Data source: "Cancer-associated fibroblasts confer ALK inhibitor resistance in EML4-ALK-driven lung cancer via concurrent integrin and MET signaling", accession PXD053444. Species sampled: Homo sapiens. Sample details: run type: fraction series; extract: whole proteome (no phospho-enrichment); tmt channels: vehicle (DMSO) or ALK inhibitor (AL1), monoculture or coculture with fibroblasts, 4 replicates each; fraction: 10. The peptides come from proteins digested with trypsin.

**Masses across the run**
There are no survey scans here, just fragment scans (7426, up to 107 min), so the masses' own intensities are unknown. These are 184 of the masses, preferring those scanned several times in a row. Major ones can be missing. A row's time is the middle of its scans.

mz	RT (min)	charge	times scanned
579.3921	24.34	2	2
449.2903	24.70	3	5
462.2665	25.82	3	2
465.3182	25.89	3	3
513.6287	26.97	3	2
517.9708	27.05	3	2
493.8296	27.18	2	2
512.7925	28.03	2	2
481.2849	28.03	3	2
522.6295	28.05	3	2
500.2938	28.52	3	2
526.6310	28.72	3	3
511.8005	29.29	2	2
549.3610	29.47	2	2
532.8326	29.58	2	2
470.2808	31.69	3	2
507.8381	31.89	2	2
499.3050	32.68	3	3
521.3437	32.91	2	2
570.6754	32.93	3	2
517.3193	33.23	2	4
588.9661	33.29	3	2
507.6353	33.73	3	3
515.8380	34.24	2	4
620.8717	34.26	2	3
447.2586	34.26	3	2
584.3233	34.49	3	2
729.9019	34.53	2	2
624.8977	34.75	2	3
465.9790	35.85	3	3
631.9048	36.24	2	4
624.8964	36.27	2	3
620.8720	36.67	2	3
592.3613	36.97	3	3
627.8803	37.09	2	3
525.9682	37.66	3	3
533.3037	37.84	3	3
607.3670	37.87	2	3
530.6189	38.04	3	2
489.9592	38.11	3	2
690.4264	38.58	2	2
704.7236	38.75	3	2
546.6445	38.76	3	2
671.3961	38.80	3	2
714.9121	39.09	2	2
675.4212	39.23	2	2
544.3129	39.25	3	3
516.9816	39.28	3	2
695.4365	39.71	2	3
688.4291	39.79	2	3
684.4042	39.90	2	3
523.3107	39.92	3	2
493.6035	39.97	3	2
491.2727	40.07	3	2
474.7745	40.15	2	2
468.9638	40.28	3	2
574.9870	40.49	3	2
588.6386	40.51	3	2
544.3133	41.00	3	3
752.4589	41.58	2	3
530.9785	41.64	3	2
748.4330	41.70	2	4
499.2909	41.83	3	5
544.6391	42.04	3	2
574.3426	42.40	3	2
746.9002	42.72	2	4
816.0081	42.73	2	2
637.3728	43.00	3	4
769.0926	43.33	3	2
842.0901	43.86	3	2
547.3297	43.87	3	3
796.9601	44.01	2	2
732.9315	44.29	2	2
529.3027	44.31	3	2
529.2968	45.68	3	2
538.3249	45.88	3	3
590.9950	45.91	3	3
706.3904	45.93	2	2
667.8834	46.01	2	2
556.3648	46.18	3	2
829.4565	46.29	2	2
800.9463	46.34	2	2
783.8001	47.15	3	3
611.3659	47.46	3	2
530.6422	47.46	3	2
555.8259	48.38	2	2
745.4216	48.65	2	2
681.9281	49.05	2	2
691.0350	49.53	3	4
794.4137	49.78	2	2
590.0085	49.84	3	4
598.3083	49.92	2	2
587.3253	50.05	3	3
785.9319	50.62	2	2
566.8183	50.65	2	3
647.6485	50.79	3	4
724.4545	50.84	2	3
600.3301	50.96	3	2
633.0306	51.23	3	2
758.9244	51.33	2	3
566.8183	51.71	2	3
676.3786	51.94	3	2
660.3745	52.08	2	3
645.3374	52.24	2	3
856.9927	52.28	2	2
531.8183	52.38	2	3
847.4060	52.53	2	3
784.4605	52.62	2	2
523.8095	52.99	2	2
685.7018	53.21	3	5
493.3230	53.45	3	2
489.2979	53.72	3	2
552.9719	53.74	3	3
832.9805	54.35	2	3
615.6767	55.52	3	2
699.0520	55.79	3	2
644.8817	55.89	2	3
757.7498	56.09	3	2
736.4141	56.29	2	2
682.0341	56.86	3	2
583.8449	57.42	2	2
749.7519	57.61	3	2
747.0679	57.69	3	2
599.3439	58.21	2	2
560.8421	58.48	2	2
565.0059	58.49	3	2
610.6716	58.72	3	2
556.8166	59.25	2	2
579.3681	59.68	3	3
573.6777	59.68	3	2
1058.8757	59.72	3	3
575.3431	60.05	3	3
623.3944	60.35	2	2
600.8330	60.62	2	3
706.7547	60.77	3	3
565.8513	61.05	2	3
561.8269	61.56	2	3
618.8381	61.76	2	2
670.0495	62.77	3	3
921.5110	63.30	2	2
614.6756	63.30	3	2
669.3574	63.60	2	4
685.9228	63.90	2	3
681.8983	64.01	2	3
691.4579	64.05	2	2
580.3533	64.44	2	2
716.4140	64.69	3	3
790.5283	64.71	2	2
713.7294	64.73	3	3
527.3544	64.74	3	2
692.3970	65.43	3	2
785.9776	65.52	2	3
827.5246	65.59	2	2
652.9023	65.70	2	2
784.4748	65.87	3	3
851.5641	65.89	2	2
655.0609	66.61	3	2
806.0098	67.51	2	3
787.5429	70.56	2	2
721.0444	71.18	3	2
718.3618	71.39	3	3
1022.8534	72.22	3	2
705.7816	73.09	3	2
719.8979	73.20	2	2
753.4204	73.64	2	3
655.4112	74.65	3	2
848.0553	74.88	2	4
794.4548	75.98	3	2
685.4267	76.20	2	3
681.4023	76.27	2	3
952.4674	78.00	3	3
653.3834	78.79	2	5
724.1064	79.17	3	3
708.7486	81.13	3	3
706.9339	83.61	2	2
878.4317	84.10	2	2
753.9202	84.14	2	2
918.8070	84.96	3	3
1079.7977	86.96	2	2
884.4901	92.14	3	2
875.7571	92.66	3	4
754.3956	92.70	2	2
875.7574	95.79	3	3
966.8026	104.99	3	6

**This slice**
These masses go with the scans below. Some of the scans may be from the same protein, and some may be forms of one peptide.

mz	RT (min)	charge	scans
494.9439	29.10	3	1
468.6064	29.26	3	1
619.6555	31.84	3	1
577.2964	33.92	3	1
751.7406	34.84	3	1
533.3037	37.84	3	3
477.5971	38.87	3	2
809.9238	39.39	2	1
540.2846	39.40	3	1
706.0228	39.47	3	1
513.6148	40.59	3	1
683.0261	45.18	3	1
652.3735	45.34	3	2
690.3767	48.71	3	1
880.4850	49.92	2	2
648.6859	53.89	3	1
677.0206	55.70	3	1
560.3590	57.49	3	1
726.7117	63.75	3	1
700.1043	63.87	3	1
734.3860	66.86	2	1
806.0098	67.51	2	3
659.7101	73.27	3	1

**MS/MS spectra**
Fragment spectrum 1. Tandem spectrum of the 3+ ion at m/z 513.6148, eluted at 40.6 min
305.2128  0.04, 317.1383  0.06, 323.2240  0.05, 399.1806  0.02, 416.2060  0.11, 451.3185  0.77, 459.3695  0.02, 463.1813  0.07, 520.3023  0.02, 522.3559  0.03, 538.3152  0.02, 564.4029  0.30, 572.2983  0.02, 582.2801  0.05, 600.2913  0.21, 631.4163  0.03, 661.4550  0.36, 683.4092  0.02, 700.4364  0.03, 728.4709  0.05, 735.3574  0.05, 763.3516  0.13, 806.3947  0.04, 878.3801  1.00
Best match: C[Carbamidomethyl]RVPSYDPLK[TMTpro]
Assignment confidence: 99%
Next best: none
Protein: 5'-nucleotidase (NT5E, P21589)
What each peak is: 451.3185 is y1 | 564.4029 is y2 | 661.4550 is y3 | 317.1383 is b2 | 416.2060 is b3 | 600.2913 is b5 | 763.3516 is b6 | 878.3801 is b7 | 399.1806 is b3-NH3 | 582.2801 is b5-H2O | 572.2983 is a5 | 735.3574 is a6 | 463.1813 is internal PSYD | 305.2128 is cleaved tag

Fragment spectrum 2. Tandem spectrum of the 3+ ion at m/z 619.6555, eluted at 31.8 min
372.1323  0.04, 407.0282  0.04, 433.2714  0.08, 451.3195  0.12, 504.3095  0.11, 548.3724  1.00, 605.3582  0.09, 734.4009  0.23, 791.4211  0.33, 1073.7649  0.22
Best match: [TMTpro]-QATEGPC[Carbamidomethyl]NM[Oxidation]PK[TMTpro]
Assignment confidence: 85%
Next best: [TMTpro]-QATEGP[Oxidation]C[Carbamidomethyl]NMPK[TMTpro] (15%)
The peaks do not settle the modification site.
Protein: Enoyl-CoA delta isomerase 2 (ECI2, O75521)
What each peak is, assuming the first: 451.3195 is y1 | 548.3724 is y2 | 433.2714 is b1 | 504.3095 is b2 | 605.3582 is b3 | 734.4009 is b4 | 791.4211 is b5 | 372.1323 is internal PC[Carbamidomethyl]N

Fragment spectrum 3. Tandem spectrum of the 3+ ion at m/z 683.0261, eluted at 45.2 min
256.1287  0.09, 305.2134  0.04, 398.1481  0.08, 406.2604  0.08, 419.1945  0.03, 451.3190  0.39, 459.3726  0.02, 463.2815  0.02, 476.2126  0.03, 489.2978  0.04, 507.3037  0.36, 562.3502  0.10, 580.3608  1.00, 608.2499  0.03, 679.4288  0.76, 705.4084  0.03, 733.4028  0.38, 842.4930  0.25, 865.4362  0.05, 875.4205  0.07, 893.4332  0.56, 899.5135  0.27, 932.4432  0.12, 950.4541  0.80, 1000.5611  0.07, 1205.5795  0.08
Best match: [TMTpro]-TTPEC[Carbamidomethyl]GPTGYVEK[TMTpro]
Assignment confidence: 99%
Next best: none
Protein: Protein JTB (JTB, O76095)
What each peak is: 451.3190 is y1 | 580.3608 is y2 | 679.4288 is y3 | 842.4930 is y4 | 899.5135 is y5 | 1000.5611 is y6 | 406.2604 is b1 | 507.3037 is b2 | 733.4028 is b4 | 893.4332 is b5 | 950.4541 is b6 | 1205.5795 is b9 | 562.3502 is y2-H2O | 489.2978 is b2-H2O | 875.4205 is b5-H2O | 932.4432 is b6-H2O | 705.4084 is a4 | 865.4362 is a5 | 256.1287 is internal GPT | 419.1945 is internal PTGY | 305.2134 is cleaved tag

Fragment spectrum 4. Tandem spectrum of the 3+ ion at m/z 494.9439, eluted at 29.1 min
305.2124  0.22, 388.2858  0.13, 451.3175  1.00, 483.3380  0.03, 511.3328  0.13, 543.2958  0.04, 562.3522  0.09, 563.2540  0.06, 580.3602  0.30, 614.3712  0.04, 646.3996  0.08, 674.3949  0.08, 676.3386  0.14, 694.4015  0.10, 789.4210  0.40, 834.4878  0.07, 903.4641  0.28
Best match: LLRQYDNEK[TMTpro]
Assignment confidence: 99%
Next best: none
Protein: Formin-like protein 3 (FMNL3, Q8IVF7) (or a close relative)
What each peak is: 451.3175 is y1 | 580.3602 is y2 | 694.4015 is y3 | 511.3328 is b4 | 674.3949 is b5 | 789.4210 is b6 | 903.4641 is b7 | 562.3522 is y2-H2O | 483.3380 is a4 | 646.3996 is a5 | 563.2540 is internal RQYD | 305.2124 is cleaved tag

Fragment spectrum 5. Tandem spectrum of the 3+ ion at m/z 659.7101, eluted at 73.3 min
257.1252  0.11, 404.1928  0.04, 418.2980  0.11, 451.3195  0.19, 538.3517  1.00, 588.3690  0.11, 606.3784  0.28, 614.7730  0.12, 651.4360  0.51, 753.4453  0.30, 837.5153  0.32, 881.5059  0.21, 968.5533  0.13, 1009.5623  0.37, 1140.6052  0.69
Best match: [TMTpro]-LSTFQQMWISK[TMTpro]
Assignment confidence: 99%
Next best: none
Protein: Actin, cytoplasmic 1 (ACTB, P60709) (or a close relative)
What each peak is: 451.3195 is y1 | 538.3517 is y2 | 651.4360 is y3 | 837.5153 is y4 | 968.5533 is y5 | 418.2980 is b1 | 606.3784 is b3 | 753.4453 is b4 | 881.5059 is b5 | 1009.5623 is b6 | 1140.6052 is b7 | 588.3690 is b3-H2O | 257.1252 is internal QQ | 404.1928 is internal FQQ

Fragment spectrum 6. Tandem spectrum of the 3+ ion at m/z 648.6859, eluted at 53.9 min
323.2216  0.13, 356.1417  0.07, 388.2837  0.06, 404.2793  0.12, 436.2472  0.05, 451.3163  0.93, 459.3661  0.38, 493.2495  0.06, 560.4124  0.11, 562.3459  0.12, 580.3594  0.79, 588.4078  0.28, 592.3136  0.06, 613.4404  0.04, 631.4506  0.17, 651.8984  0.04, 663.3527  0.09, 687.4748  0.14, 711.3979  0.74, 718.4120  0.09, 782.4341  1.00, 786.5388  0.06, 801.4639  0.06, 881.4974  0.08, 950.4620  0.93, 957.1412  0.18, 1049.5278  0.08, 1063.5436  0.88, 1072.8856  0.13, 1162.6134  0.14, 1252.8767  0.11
Best match: GLGHQVATDALVAMEK[TMTpro]
Assignment confidence: 99%
Next best: none
Protein: RNA-splicing ligase RtcB homolog (RTCB, Q9Y3I0)
What each peak is: 451.3163 is y1 | 580.3594 is y2 | 711.3979 is y3 | 782.4341 is y4 | 881.4974 is y5 | 493.2495 is b5 | 592.3136 is b6 | 663.3527 is b7 | 950.4620 is b10 | 1063.5436 is b11 | 1162.6134 is b12 | 562.3459 is y2-H2O

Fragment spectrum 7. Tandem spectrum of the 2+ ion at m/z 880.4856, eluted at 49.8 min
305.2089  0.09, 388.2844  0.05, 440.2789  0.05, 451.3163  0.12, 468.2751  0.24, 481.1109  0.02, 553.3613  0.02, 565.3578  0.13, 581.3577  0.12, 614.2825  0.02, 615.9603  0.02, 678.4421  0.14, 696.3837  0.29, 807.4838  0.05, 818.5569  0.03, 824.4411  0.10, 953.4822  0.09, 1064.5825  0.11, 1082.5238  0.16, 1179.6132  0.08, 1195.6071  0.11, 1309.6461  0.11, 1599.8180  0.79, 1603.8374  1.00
Best match: [TMTpro]-YIDQEELNK[TMTpro]
Assignment confidence: 99%
Next best: none
Protein: Heat shock protein HSP 90-alpha (HSP90AA1, P07900) (or a close relative)
What each peak is: 451.3163 is y1 | 565.3578 is y2 | 678.4421 is y3 | 807.4838 is y4 | 1064.5825 is y6 | 1179.6132 is y7 | 468.2751 is b1 | 581.3577 is b2 | 696.3837 is b3 | 824.4411 is b4 | 953.4822 is b5 | 1082.5238 is b6 | 1195.6071 is b7 | 1309.6461 is b8 | 440.2789 is a1 | 553.3613 is a2

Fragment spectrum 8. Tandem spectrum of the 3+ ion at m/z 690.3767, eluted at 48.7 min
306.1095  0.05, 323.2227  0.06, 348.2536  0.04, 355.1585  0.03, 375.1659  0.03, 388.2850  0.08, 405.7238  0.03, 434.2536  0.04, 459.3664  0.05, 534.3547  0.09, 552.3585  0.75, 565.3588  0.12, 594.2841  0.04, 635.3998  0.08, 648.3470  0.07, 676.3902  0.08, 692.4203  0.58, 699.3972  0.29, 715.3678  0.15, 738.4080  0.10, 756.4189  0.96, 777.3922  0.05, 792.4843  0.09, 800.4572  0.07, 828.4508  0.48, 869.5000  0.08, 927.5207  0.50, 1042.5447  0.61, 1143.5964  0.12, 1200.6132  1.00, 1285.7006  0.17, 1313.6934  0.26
Best match: QDRTLTIVDTGIGM[Oxidation]TK[TMTpro]
Assignment confidence: 99%
Next best: none
Protein: Heat shock protein HSP 90-alpha (HSP90AA1, P07900) (or a close relative)
What each peak is: 552.3585 is y2 | 699.3972 is y3 | 756.4189 is y4 | 869.5000 is y5 | 715.3678 is b6 | 828.4508 is b7 | 927.5207 is b8 | 1042.5447 is b9 | 1143.5964 is b10 | 1200.6132 is b11 | 1313.6934 is b12 | 534.3547 is y2-H2O | 635.3998 is y3-CH4SO | 692.4203 is y4-CH4SO | 738.4080 is y4-H2O | 405.7238 is b7-H2O++ | 648.3470 is b12-H2O++ | 800.4572 is a7 | 1285.7006 is a12 | 306.1095 is internal GM[Oxidation]T | 375.1659 is internal GIGM[Oxidation]

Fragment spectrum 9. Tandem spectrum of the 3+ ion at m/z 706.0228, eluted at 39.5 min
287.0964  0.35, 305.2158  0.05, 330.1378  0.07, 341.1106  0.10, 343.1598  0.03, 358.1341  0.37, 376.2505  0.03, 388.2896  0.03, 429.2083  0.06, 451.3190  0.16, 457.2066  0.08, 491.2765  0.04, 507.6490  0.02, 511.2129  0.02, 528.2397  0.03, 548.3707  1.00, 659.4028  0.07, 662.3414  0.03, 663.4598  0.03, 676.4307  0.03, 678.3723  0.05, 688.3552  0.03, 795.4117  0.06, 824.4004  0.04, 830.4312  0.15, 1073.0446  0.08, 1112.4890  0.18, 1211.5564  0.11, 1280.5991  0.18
Best match: NDGAVAGTRYFQC[Carbamidomethyl]QPK[TMTpro]
Assignment confidence: 99%
Next best: none
Protein: CAP-Gly domain-containing linker protein 1 (CLIP1, P30622)
What each peak is: 451.3190 is y1 | 548.3707 is y2 | 676.4307 is y3 | 830.4312 is y11++ | 287.0964 is b3 | 358.1341 is b4 | 457.2066 is b5 | 528.2397 is b6 | 1280.5991 is b12 | 659.4028 is y3-NH3 | 341.1106 is b4-NH3 | 511.2129 is b6-NH3 | 824.4004 is b9-H2O | 330.1378 is a4 | 429.2083 is a5 | 343.1598 is internal DGAV | 305.2158 is cleaved tag

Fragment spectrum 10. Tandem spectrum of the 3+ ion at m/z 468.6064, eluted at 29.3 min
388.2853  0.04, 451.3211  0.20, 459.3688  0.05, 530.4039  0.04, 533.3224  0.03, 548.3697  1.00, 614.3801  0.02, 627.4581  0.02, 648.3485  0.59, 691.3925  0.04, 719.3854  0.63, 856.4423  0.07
Best match: [TMTpro]-VEDAHPK[TMTpro]
Assignment confidence: 98%
Next best: none
Protein: DENN domain-containing protein 3 (DENND3, A2RUS2)
What each peak is: 451.3211 is y1 | 548.3697 is y2 | 533.3224 is b2 | 648.3485 is b3 | 719.3854 is b4 | 856.4423 is b5 | 691.3925 is a4

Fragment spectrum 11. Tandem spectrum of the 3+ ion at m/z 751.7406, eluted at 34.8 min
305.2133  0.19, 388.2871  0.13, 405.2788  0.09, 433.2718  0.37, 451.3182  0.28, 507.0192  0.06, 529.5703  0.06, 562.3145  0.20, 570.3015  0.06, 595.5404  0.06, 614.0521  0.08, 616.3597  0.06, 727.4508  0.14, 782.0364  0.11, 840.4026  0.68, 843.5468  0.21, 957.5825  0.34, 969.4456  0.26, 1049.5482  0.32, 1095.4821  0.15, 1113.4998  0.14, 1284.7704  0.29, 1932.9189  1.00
Best match: [TMTpro]-QEYDESGPSIVHRK[TMTpro]
Assignment confidence: 99%
Next best: none
Protein: Actin, cytoplasmic 1 (ACTB, P60709) (or a close relative)
What each peak is: 451.3182 is y1 | 843.5468 is y4 | 1284.7704 is y9 | 433.2718 is b1 | 562.3145 is b2 | 840.4026 is b4 | 969.4456 is b5 | 1113.4998 is b7 | 727.4508 is y3-NH3 | 1095.4821 is b7-H2O | 405.2788 is a1 | 305.2133 is cleaved tag

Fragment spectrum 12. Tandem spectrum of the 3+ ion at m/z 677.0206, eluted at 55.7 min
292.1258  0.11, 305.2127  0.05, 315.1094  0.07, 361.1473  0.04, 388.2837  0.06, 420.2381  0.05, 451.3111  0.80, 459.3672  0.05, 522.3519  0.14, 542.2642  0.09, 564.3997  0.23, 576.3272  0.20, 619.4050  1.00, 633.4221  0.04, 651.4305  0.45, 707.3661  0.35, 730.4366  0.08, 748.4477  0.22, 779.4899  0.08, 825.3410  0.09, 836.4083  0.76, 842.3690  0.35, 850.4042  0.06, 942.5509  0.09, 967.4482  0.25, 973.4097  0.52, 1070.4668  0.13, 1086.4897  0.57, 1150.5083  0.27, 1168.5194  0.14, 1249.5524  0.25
Best match: [TMTpro]-DGVMEMNSIEPAK[TMTpro]
Assignment confidence: 99%
Next best: none
Protein: Solute carrier family 2, facilitated glucose transporter member 3 (SLC2A3, P11169)
What each peak is: 522.3519 is y2 | 619.4050 is y3 | 748.4477 is y4 | 420.2381 is b1 | 576.3272 is b3 | 707.3661 is b4 | 836.4083 is b5 | 967.4482 is b6 | 1168.5194 is b8 | 730.4366 is y4-H2O | 1150.5083 is b8-H2O | 305.2127 is cleaved tag

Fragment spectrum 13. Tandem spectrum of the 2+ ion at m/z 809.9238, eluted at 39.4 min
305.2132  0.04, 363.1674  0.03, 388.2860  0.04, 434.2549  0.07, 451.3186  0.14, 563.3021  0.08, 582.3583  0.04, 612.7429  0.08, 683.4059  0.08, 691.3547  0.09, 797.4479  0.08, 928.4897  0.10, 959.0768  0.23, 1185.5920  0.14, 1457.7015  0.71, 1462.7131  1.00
Best match: [TMTpro]-EEQMNTMK[TMTpro]
Assignment confidence: 99%
Next best: none
Protein: Kinectin (KTN1, Q86UP2)
What each peak is: 451.3186 is y1 | 582.3583 is y2 | 683.4059 is y3 | 797.4479 is y4 | 928.4897 is y5 | 1185.5920 is y7 | 434.2549 is b1 | 563.3021 is b2 | 691.3547 is b3 | 305.2132 is cleaved tag

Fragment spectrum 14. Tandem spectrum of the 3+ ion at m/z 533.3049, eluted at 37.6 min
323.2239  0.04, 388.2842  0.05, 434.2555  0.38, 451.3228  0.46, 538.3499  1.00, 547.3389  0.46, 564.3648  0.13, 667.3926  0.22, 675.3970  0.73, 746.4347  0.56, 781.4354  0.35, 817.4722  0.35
Best match: [TMTpro]-ELQAANESK[TMTpro]
Assignment confidence: 99%
Next best: none
Protein: Switch-associated protein 70 (SWAP70, Q9UH65)
What each peak is: 451.3228 is y1 | 538.3499 is y2 | 667.3926 is y3 | 781.4354 is y4 | 434.2555 is b1 | 547.3389 is b2 | 675.3970 is b3 | 746.4347 is b4 | 817.4722 is b5

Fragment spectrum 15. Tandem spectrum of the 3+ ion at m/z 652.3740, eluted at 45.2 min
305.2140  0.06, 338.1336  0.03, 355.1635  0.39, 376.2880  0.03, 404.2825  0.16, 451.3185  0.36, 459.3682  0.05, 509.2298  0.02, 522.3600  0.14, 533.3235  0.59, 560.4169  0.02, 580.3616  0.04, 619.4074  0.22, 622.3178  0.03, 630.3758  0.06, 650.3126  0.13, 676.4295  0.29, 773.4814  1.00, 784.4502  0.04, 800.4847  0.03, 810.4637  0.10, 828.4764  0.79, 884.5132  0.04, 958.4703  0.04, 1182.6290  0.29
Best match: [TMTpro]-VEPPTPQEPGPAK[TMTpro]
Assignment confidence: 99%
Next best: none
Protein: Myosin phosphatase Rho-interacting protein (MPRIP, Q6WCQ1)
What each peak is: 451.3185 is y1 | 522.3600 is y2 | 619.4074 is y3 | 676.4295 is y4 | 773.4814 is y5 | 404.2825 is b1 | 533.3235 is b2 | 630.3758 is b3 | 828.4764 is b5 | 1182.6290 is b8 | 884.5132 is y6-H2O | 810.4637 is b5-H2O | 376.2880 is a1 | 800.4847 is a5 | 650.3126 is internal PPTPQE | 305.2140 is cleaved tag

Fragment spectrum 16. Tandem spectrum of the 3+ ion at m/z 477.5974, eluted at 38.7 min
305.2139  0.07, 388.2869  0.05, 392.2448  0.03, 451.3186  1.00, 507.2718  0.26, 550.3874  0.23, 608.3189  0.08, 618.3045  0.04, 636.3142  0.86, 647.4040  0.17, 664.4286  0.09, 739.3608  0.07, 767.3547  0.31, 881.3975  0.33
Best match: [TMTpro]-SDEMNVK[TMTpro]
Assignment confidence: 99%
Next best: none
Protein: Myosin light polypeptide 6 (MYL6, P60660)
What each peak is: 451.3186 is y1 | 550.3874 is y2 | 664.4286 is y3 | 392.2448 is b1 | 507.2718 is b2 | 636.3142 is b3 | 767.3547 is b4 | 881.3975 is b5 | 647.4040 is y3-NH3 | 618.3045 is b3-H2O | 608.3189 is a3 | 739.3608 is a4 | 305.2139 is cleaved tag

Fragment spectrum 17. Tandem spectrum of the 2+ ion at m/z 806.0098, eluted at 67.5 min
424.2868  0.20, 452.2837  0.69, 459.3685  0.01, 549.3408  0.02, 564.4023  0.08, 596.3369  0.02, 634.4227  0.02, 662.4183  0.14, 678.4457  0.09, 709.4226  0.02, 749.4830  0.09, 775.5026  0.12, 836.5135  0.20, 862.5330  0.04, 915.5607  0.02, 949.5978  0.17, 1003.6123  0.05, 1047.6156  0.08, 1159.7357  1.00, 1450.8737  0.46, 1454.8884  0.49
Best match: [TMTpro]-FPILSANIK[TMTpro]
Assignment confidence: 99%
Next best: none
Protein: 5'-nucleotidase (NT5E, P21589)
What each peak is: 564.4023 is y2 | 678.4457 is y3 | 749.4830 is y4 | 836.5135 is y5 | 949.5978 is y6 | 1159.7357 is y8 | 452.2837 is b1 | 662.4183 is b3 | 775.5026 is b4 | 862.5330 is b5 | 1047.6156 is b7 | 915.5607 is b6-H2O | 424.2868 is a1 | 634.4227 is a3 | 596.3369 is internal PILSAN

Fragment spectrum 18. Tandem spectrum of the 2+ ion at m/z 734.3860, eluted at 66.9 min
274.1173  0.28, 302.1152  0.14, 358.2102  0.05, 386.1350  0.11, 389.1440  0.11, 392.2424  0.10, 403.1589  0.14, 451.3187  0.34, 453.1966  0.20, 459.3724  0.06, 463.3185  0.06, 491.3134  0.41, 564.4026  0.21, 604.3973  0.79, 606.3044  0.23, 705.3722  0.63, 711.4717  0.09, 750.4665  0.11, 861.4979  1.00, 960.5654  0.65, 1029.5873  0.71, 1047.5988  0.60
Best match: [TMTpro]-SVIEQVSWDT
Assignment confidence: 99%
Next best: none
Protein: Myosin phosphatase Rho-interacting protein (MPRIP, Q6WCQ1)
What each peak is: 392.2424 is b1 | 491.3134 is b2 | 604.3973 is b3 | 861.4979 is b5 | 960.5654 is b6 | 1047.5988 is b7 | 403.1589 is y3-H2O | 1029.5873 is b7-H2O | 463.3185 is a2 | 274.1173 is internal SW | 302.1152 is internal WD | 389.1440 is internal SWD

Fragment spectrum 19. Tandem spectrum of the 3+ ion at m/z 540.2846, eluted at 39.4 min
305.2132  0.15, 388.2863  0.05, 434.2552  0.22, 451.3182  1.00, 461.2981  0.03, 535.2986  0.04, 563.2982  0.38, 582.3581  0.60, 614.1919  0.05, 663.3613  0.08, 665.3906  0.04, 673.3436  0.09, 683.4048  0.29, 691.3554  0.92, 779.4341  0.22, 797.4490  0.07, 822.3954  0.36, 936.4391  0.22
Same neutral mass as scan 13, at another charge and at about the same time. The peaks in common include scan 13's b1, b2, b3, y1, y2, y3 and y4.
Best match: [TMTpro]-EEQMNTMK[TMTpro]
Assignment confidence: 99%
Next best: none
Protein: Kinectin (KTN1, Q86UP2)
What each peak is: 451.3182 is y1 | 582.3581 is y2 | 683.4048 is y3 | 797.4490 is y4 | 434.2552 is b1 | 563.2982 is b2 | 691.3554 is b3 | 822.3954 is b4 | 936.4391 is b5 | 665.3906 is y3-H2O | 779.4341 is y4-H2O | 673.3436 is b3-H2O | 535.2986 is a2 | 663.3613 is a3 | 305.2132 is cleaved tag

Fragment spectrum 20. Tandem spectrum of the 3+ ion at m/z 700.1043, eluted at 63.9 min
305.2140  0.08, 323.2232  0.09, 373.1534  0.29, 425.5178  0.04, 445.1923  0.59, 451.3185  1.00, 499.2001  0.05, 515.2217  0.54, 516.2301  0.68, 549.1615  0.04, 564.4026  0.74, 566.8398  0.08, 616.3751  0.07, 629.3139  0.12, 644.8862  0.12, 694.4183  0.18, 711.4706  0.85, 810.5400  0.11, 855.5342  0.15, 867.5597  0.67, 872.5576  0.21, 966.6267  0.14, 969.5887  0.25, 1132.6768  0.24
Best match: [TMTpro]-VRLAQPYVGVFLK[TMTpro]
Assignment confidence: 99%
Next best: none
Protein: Lon protease homolog, mitochondrial (LONP1, P36776)
What each peak is: 451.3185 is y1 | 564.4026 is y2 | 711.4706 is y3 | 810.5400 is y4 | 867.5597 is y5 | 966.6267 is y6 | 872.5576 is b5 | 1132.6768 is b7 | 566.8398 is b7++ | 616.3751 is b8++ | 644.8862 is b9++ | 694.4183 is b10++ | 855.5342 is b5-NH3 | 305.2140 is cleaved tag

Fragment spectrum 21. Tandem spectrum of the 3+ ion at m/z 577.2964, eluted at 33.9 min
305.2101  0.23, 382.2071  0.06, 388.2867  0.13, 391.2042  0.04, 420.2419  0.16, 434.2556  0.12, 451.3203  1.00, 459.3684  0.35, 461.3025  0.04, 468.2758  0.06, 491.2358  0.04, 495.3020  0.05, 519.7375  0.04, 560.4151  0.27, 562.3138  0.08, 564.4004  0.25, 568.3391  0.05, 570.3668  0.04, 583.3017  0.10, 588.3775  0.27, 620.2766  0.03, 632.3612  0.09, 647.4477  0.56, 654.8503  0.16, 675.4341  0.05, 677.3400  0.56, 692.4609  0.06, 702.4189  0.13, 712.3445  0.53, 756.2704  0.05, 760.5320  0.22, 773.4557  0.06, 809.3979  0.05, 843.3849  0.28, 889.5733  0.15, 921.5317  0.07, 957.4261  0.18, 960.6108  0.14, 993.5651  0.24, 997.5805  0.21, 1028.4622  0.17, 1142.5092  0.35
Best match: [TMTpro]-DYEMNANHK[TMTpro]
Assignment confidence: 99%
Next best: none
Protein: SAFB-like transcription modulator (SLTM, Q9NWH9)
What each peak is: 451.3203 is y1 | 588.3775 is y2 | 702.4189 is y3 | 773.4557 is y4 | 420.2419 is b1 | 583.3017 is b2 | 712.3445 is b3 | 843.3849 is b4 | 957.4261 is b5 | 1028.4622 is b6 | 1142.5092 is b7 | 570.3668 is y2-H2O

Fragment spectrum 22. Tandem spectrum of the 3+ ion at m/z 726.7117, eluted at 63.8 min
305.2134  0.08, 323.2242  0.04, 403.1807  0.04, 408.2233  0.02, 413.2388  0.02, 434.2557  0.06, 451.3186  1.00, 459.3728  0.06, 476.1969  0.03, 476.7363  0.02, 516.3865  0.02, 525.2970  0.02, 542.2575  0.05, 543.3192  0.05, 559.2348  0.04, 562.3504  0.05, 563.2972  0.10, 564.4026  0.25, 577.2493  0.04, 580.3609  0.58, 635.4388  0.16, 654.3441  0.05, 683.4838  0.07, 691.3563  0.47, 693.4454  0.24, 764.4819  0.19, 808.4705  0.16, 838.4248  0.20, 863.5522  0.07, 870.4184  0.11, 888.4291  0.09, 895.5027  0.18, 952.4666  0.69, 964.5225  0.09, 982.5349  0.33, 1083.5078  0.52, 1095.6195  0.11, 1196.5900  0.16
Best match: [TMTpro]-EEQFNMLSSDLEK[TMTpro]
Assignment confidence: 99%
Next best: none
Protein: CAP-Gly domain-containing linker protein 1 (CLIP1, P30622)
What each peak is: 451.3186 is y1 | 580.3609 is y2 | 693.4454 is y3 | 808.4705 is y4 | 895.5027 is y5 | 982.5349 is y6 | 1095.6195 is y7 | 434.2557 is b1 | 563.2972 is b2 | 691.3563 is b3 | 838.4248 is b4 | 952.4666 is b5 | 1083.5078 is b6 | 1196.5900 is b7 | 562.3504 is y2-H2O | 964.5225 is y6-H2O | 403.1807 is internal LSSD | 305.2134 is cleaved tag

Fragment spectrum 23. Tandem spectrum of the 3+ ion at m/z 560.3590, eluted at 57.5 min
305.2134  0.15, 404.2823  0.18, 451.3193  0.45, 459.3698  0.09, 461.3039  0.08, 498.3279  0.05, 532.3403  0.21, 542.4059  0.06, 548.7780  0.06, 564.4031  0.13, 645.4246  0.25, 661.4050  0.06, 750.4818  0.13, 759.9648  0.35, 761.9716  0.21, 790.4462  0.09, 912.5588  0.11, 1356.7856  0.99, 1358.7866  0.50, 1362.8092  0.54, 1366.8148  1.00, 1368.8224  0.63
Best match: [TMTpro]-VGAIQRWLK[TMTpro]
Assignment confidence: 99%
Next best: none
Protein: Endoplasmic reticulum resident protein 29 (ERP29, P30040)
What each peak is: 451.3193 is y1 | 564.4031 is y2 | 750.4818 is y3 | 404.2823 is b1 | 461.3039 is b2 | 532.3403 is b3 | 645.4246 is b4 | 912.5588 is b6-NH3 | 305.2134 is cleaved tag

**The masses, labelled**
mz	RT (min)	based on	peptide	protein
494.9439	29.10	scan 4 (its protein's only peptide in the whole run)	LLRQYDNEK[TMTpro]	FMNL3 (or a close relative) (rests on one peptide)
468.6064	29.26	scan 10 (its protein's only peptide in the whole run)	[TMTpro]-VEDAHPK[TMTpro]	DENND3 (rests on one peptide)
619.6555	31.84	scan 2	[TMTpro]-QATEGPC[Carbamidomethyl]NM[Oxidation]PK[TMTpro] (site uncertain)	ECI2
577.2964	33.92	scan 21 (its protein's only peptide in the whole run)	[TMTpro]-DYEMNANHK[TMTpro]	SLTM (rests on one peptide)
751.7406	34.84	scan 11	[TMTpro]-QEYDESGPSIVHRK[TMTpro]	ACTB (or a close relative)
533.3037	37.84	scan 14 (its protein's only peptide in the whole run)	[TMTpro]-ELQAANESK[TMTpro]	SWAP70 (rests on one peptide)
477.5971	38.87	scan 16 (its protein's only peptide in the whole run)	[TMTpro]-SDEMNVK[TMTpro]	MYL6 (rests on one peptide)
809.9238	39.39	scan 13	[TMTpro]-EEQMNTMK[TMTpro]	KTN1
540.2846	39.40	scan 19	[TMTpro]-EEQMNTMK[TMTpro]	KTN1
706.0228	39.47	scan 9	NDGAVAGTRYFQC[Carbamidomethyl]QPK[TMTpro]	CLIP1
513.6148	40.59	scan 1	C[Carbamidomethyl]RVPSYDPLK[TMTpro]	NT5E
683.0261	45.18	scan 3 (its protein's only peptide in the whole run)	[TMTpro]-TTPEC[Carbamidomethyl]GPTGYVEK[TMTpro]	JTB (rests on one peptide)
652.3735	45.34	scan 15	[TMTpro]-VEPPTPQEPGPAK[TMTpro]	MPRIP
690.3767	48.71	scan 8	QDRTLTIVDTGIGM[Oxidation]TK[TMTpro]	HSP90AA1 (or a close relative)
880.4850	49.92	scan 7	[TMTpro]-YIDQEELNK[TMTpro]	HSP90AA1 (or a close relative)
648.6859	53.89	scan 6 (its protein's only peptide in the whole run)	GLGHQVATDALVAMEK[TMTpro]	RTCB (rests on one peptide)
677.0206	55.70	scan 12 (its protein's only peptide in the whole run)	[TMTpro]-DGVMEMNSIEPAK[TMTpro]	SLC2A3 (rests on one peptide)
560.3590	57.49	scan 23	[TMTpro]-VGAIQRWLK[TMTpro]	ERP29
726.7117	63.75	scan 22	[TMTpro]-EEQFNMLSSDLEK[TMTpro]	CLIP1
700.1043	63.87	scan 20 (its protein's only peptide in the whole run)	[TMTpro]-VRLAQPYVGVFLK[TMTpro]	LONP1 (rests on one peptide)
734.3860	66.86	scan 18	[TMTpro]-SVIEQVSWDT	MPRIP
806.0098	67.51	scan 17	[TMTpro]-FPILSANIK[TMTpro]	NT5E
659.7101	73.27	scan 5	[TMTpro]-LSTFQQMWISK[TMTpro]	ACTB (or a close relative)

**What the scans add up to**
- Scans 1 and 17: 2 peptides of 5'-nucleotidase (NT5E, P21589). These scans cover residues 137-145 and 479-488 of its 574 residues.
- Scans 5 and 11: 2 peptides of Actin, cytoplasmic 1 (ACTB, P60709). These scans cover residues 349-373 of its 375 residues. Each could also come from a close relative.
- Scans 7 and 8: 2 peptides of Heat shock protein HSP 90-alpha (HSP90AA1, P07900). These scans cover residues 85-100 and 284-292 of its 732 residues. Each could also come from a close relative.
- Scans 9 and 22: 2 peptides of CAP-Gly domain-containing linker protein 1 (CLIP1, P30622). These scans cover residues 253-268 and 885-897 of its 1438 residues.
- Scans 15 and 18: 2 peptides of Myosin phosphatase Rho-interacting protein (MPRIP, Q6WCQ1). These scans cover residues 162-174 and 1016-1025 of its 1025 residues.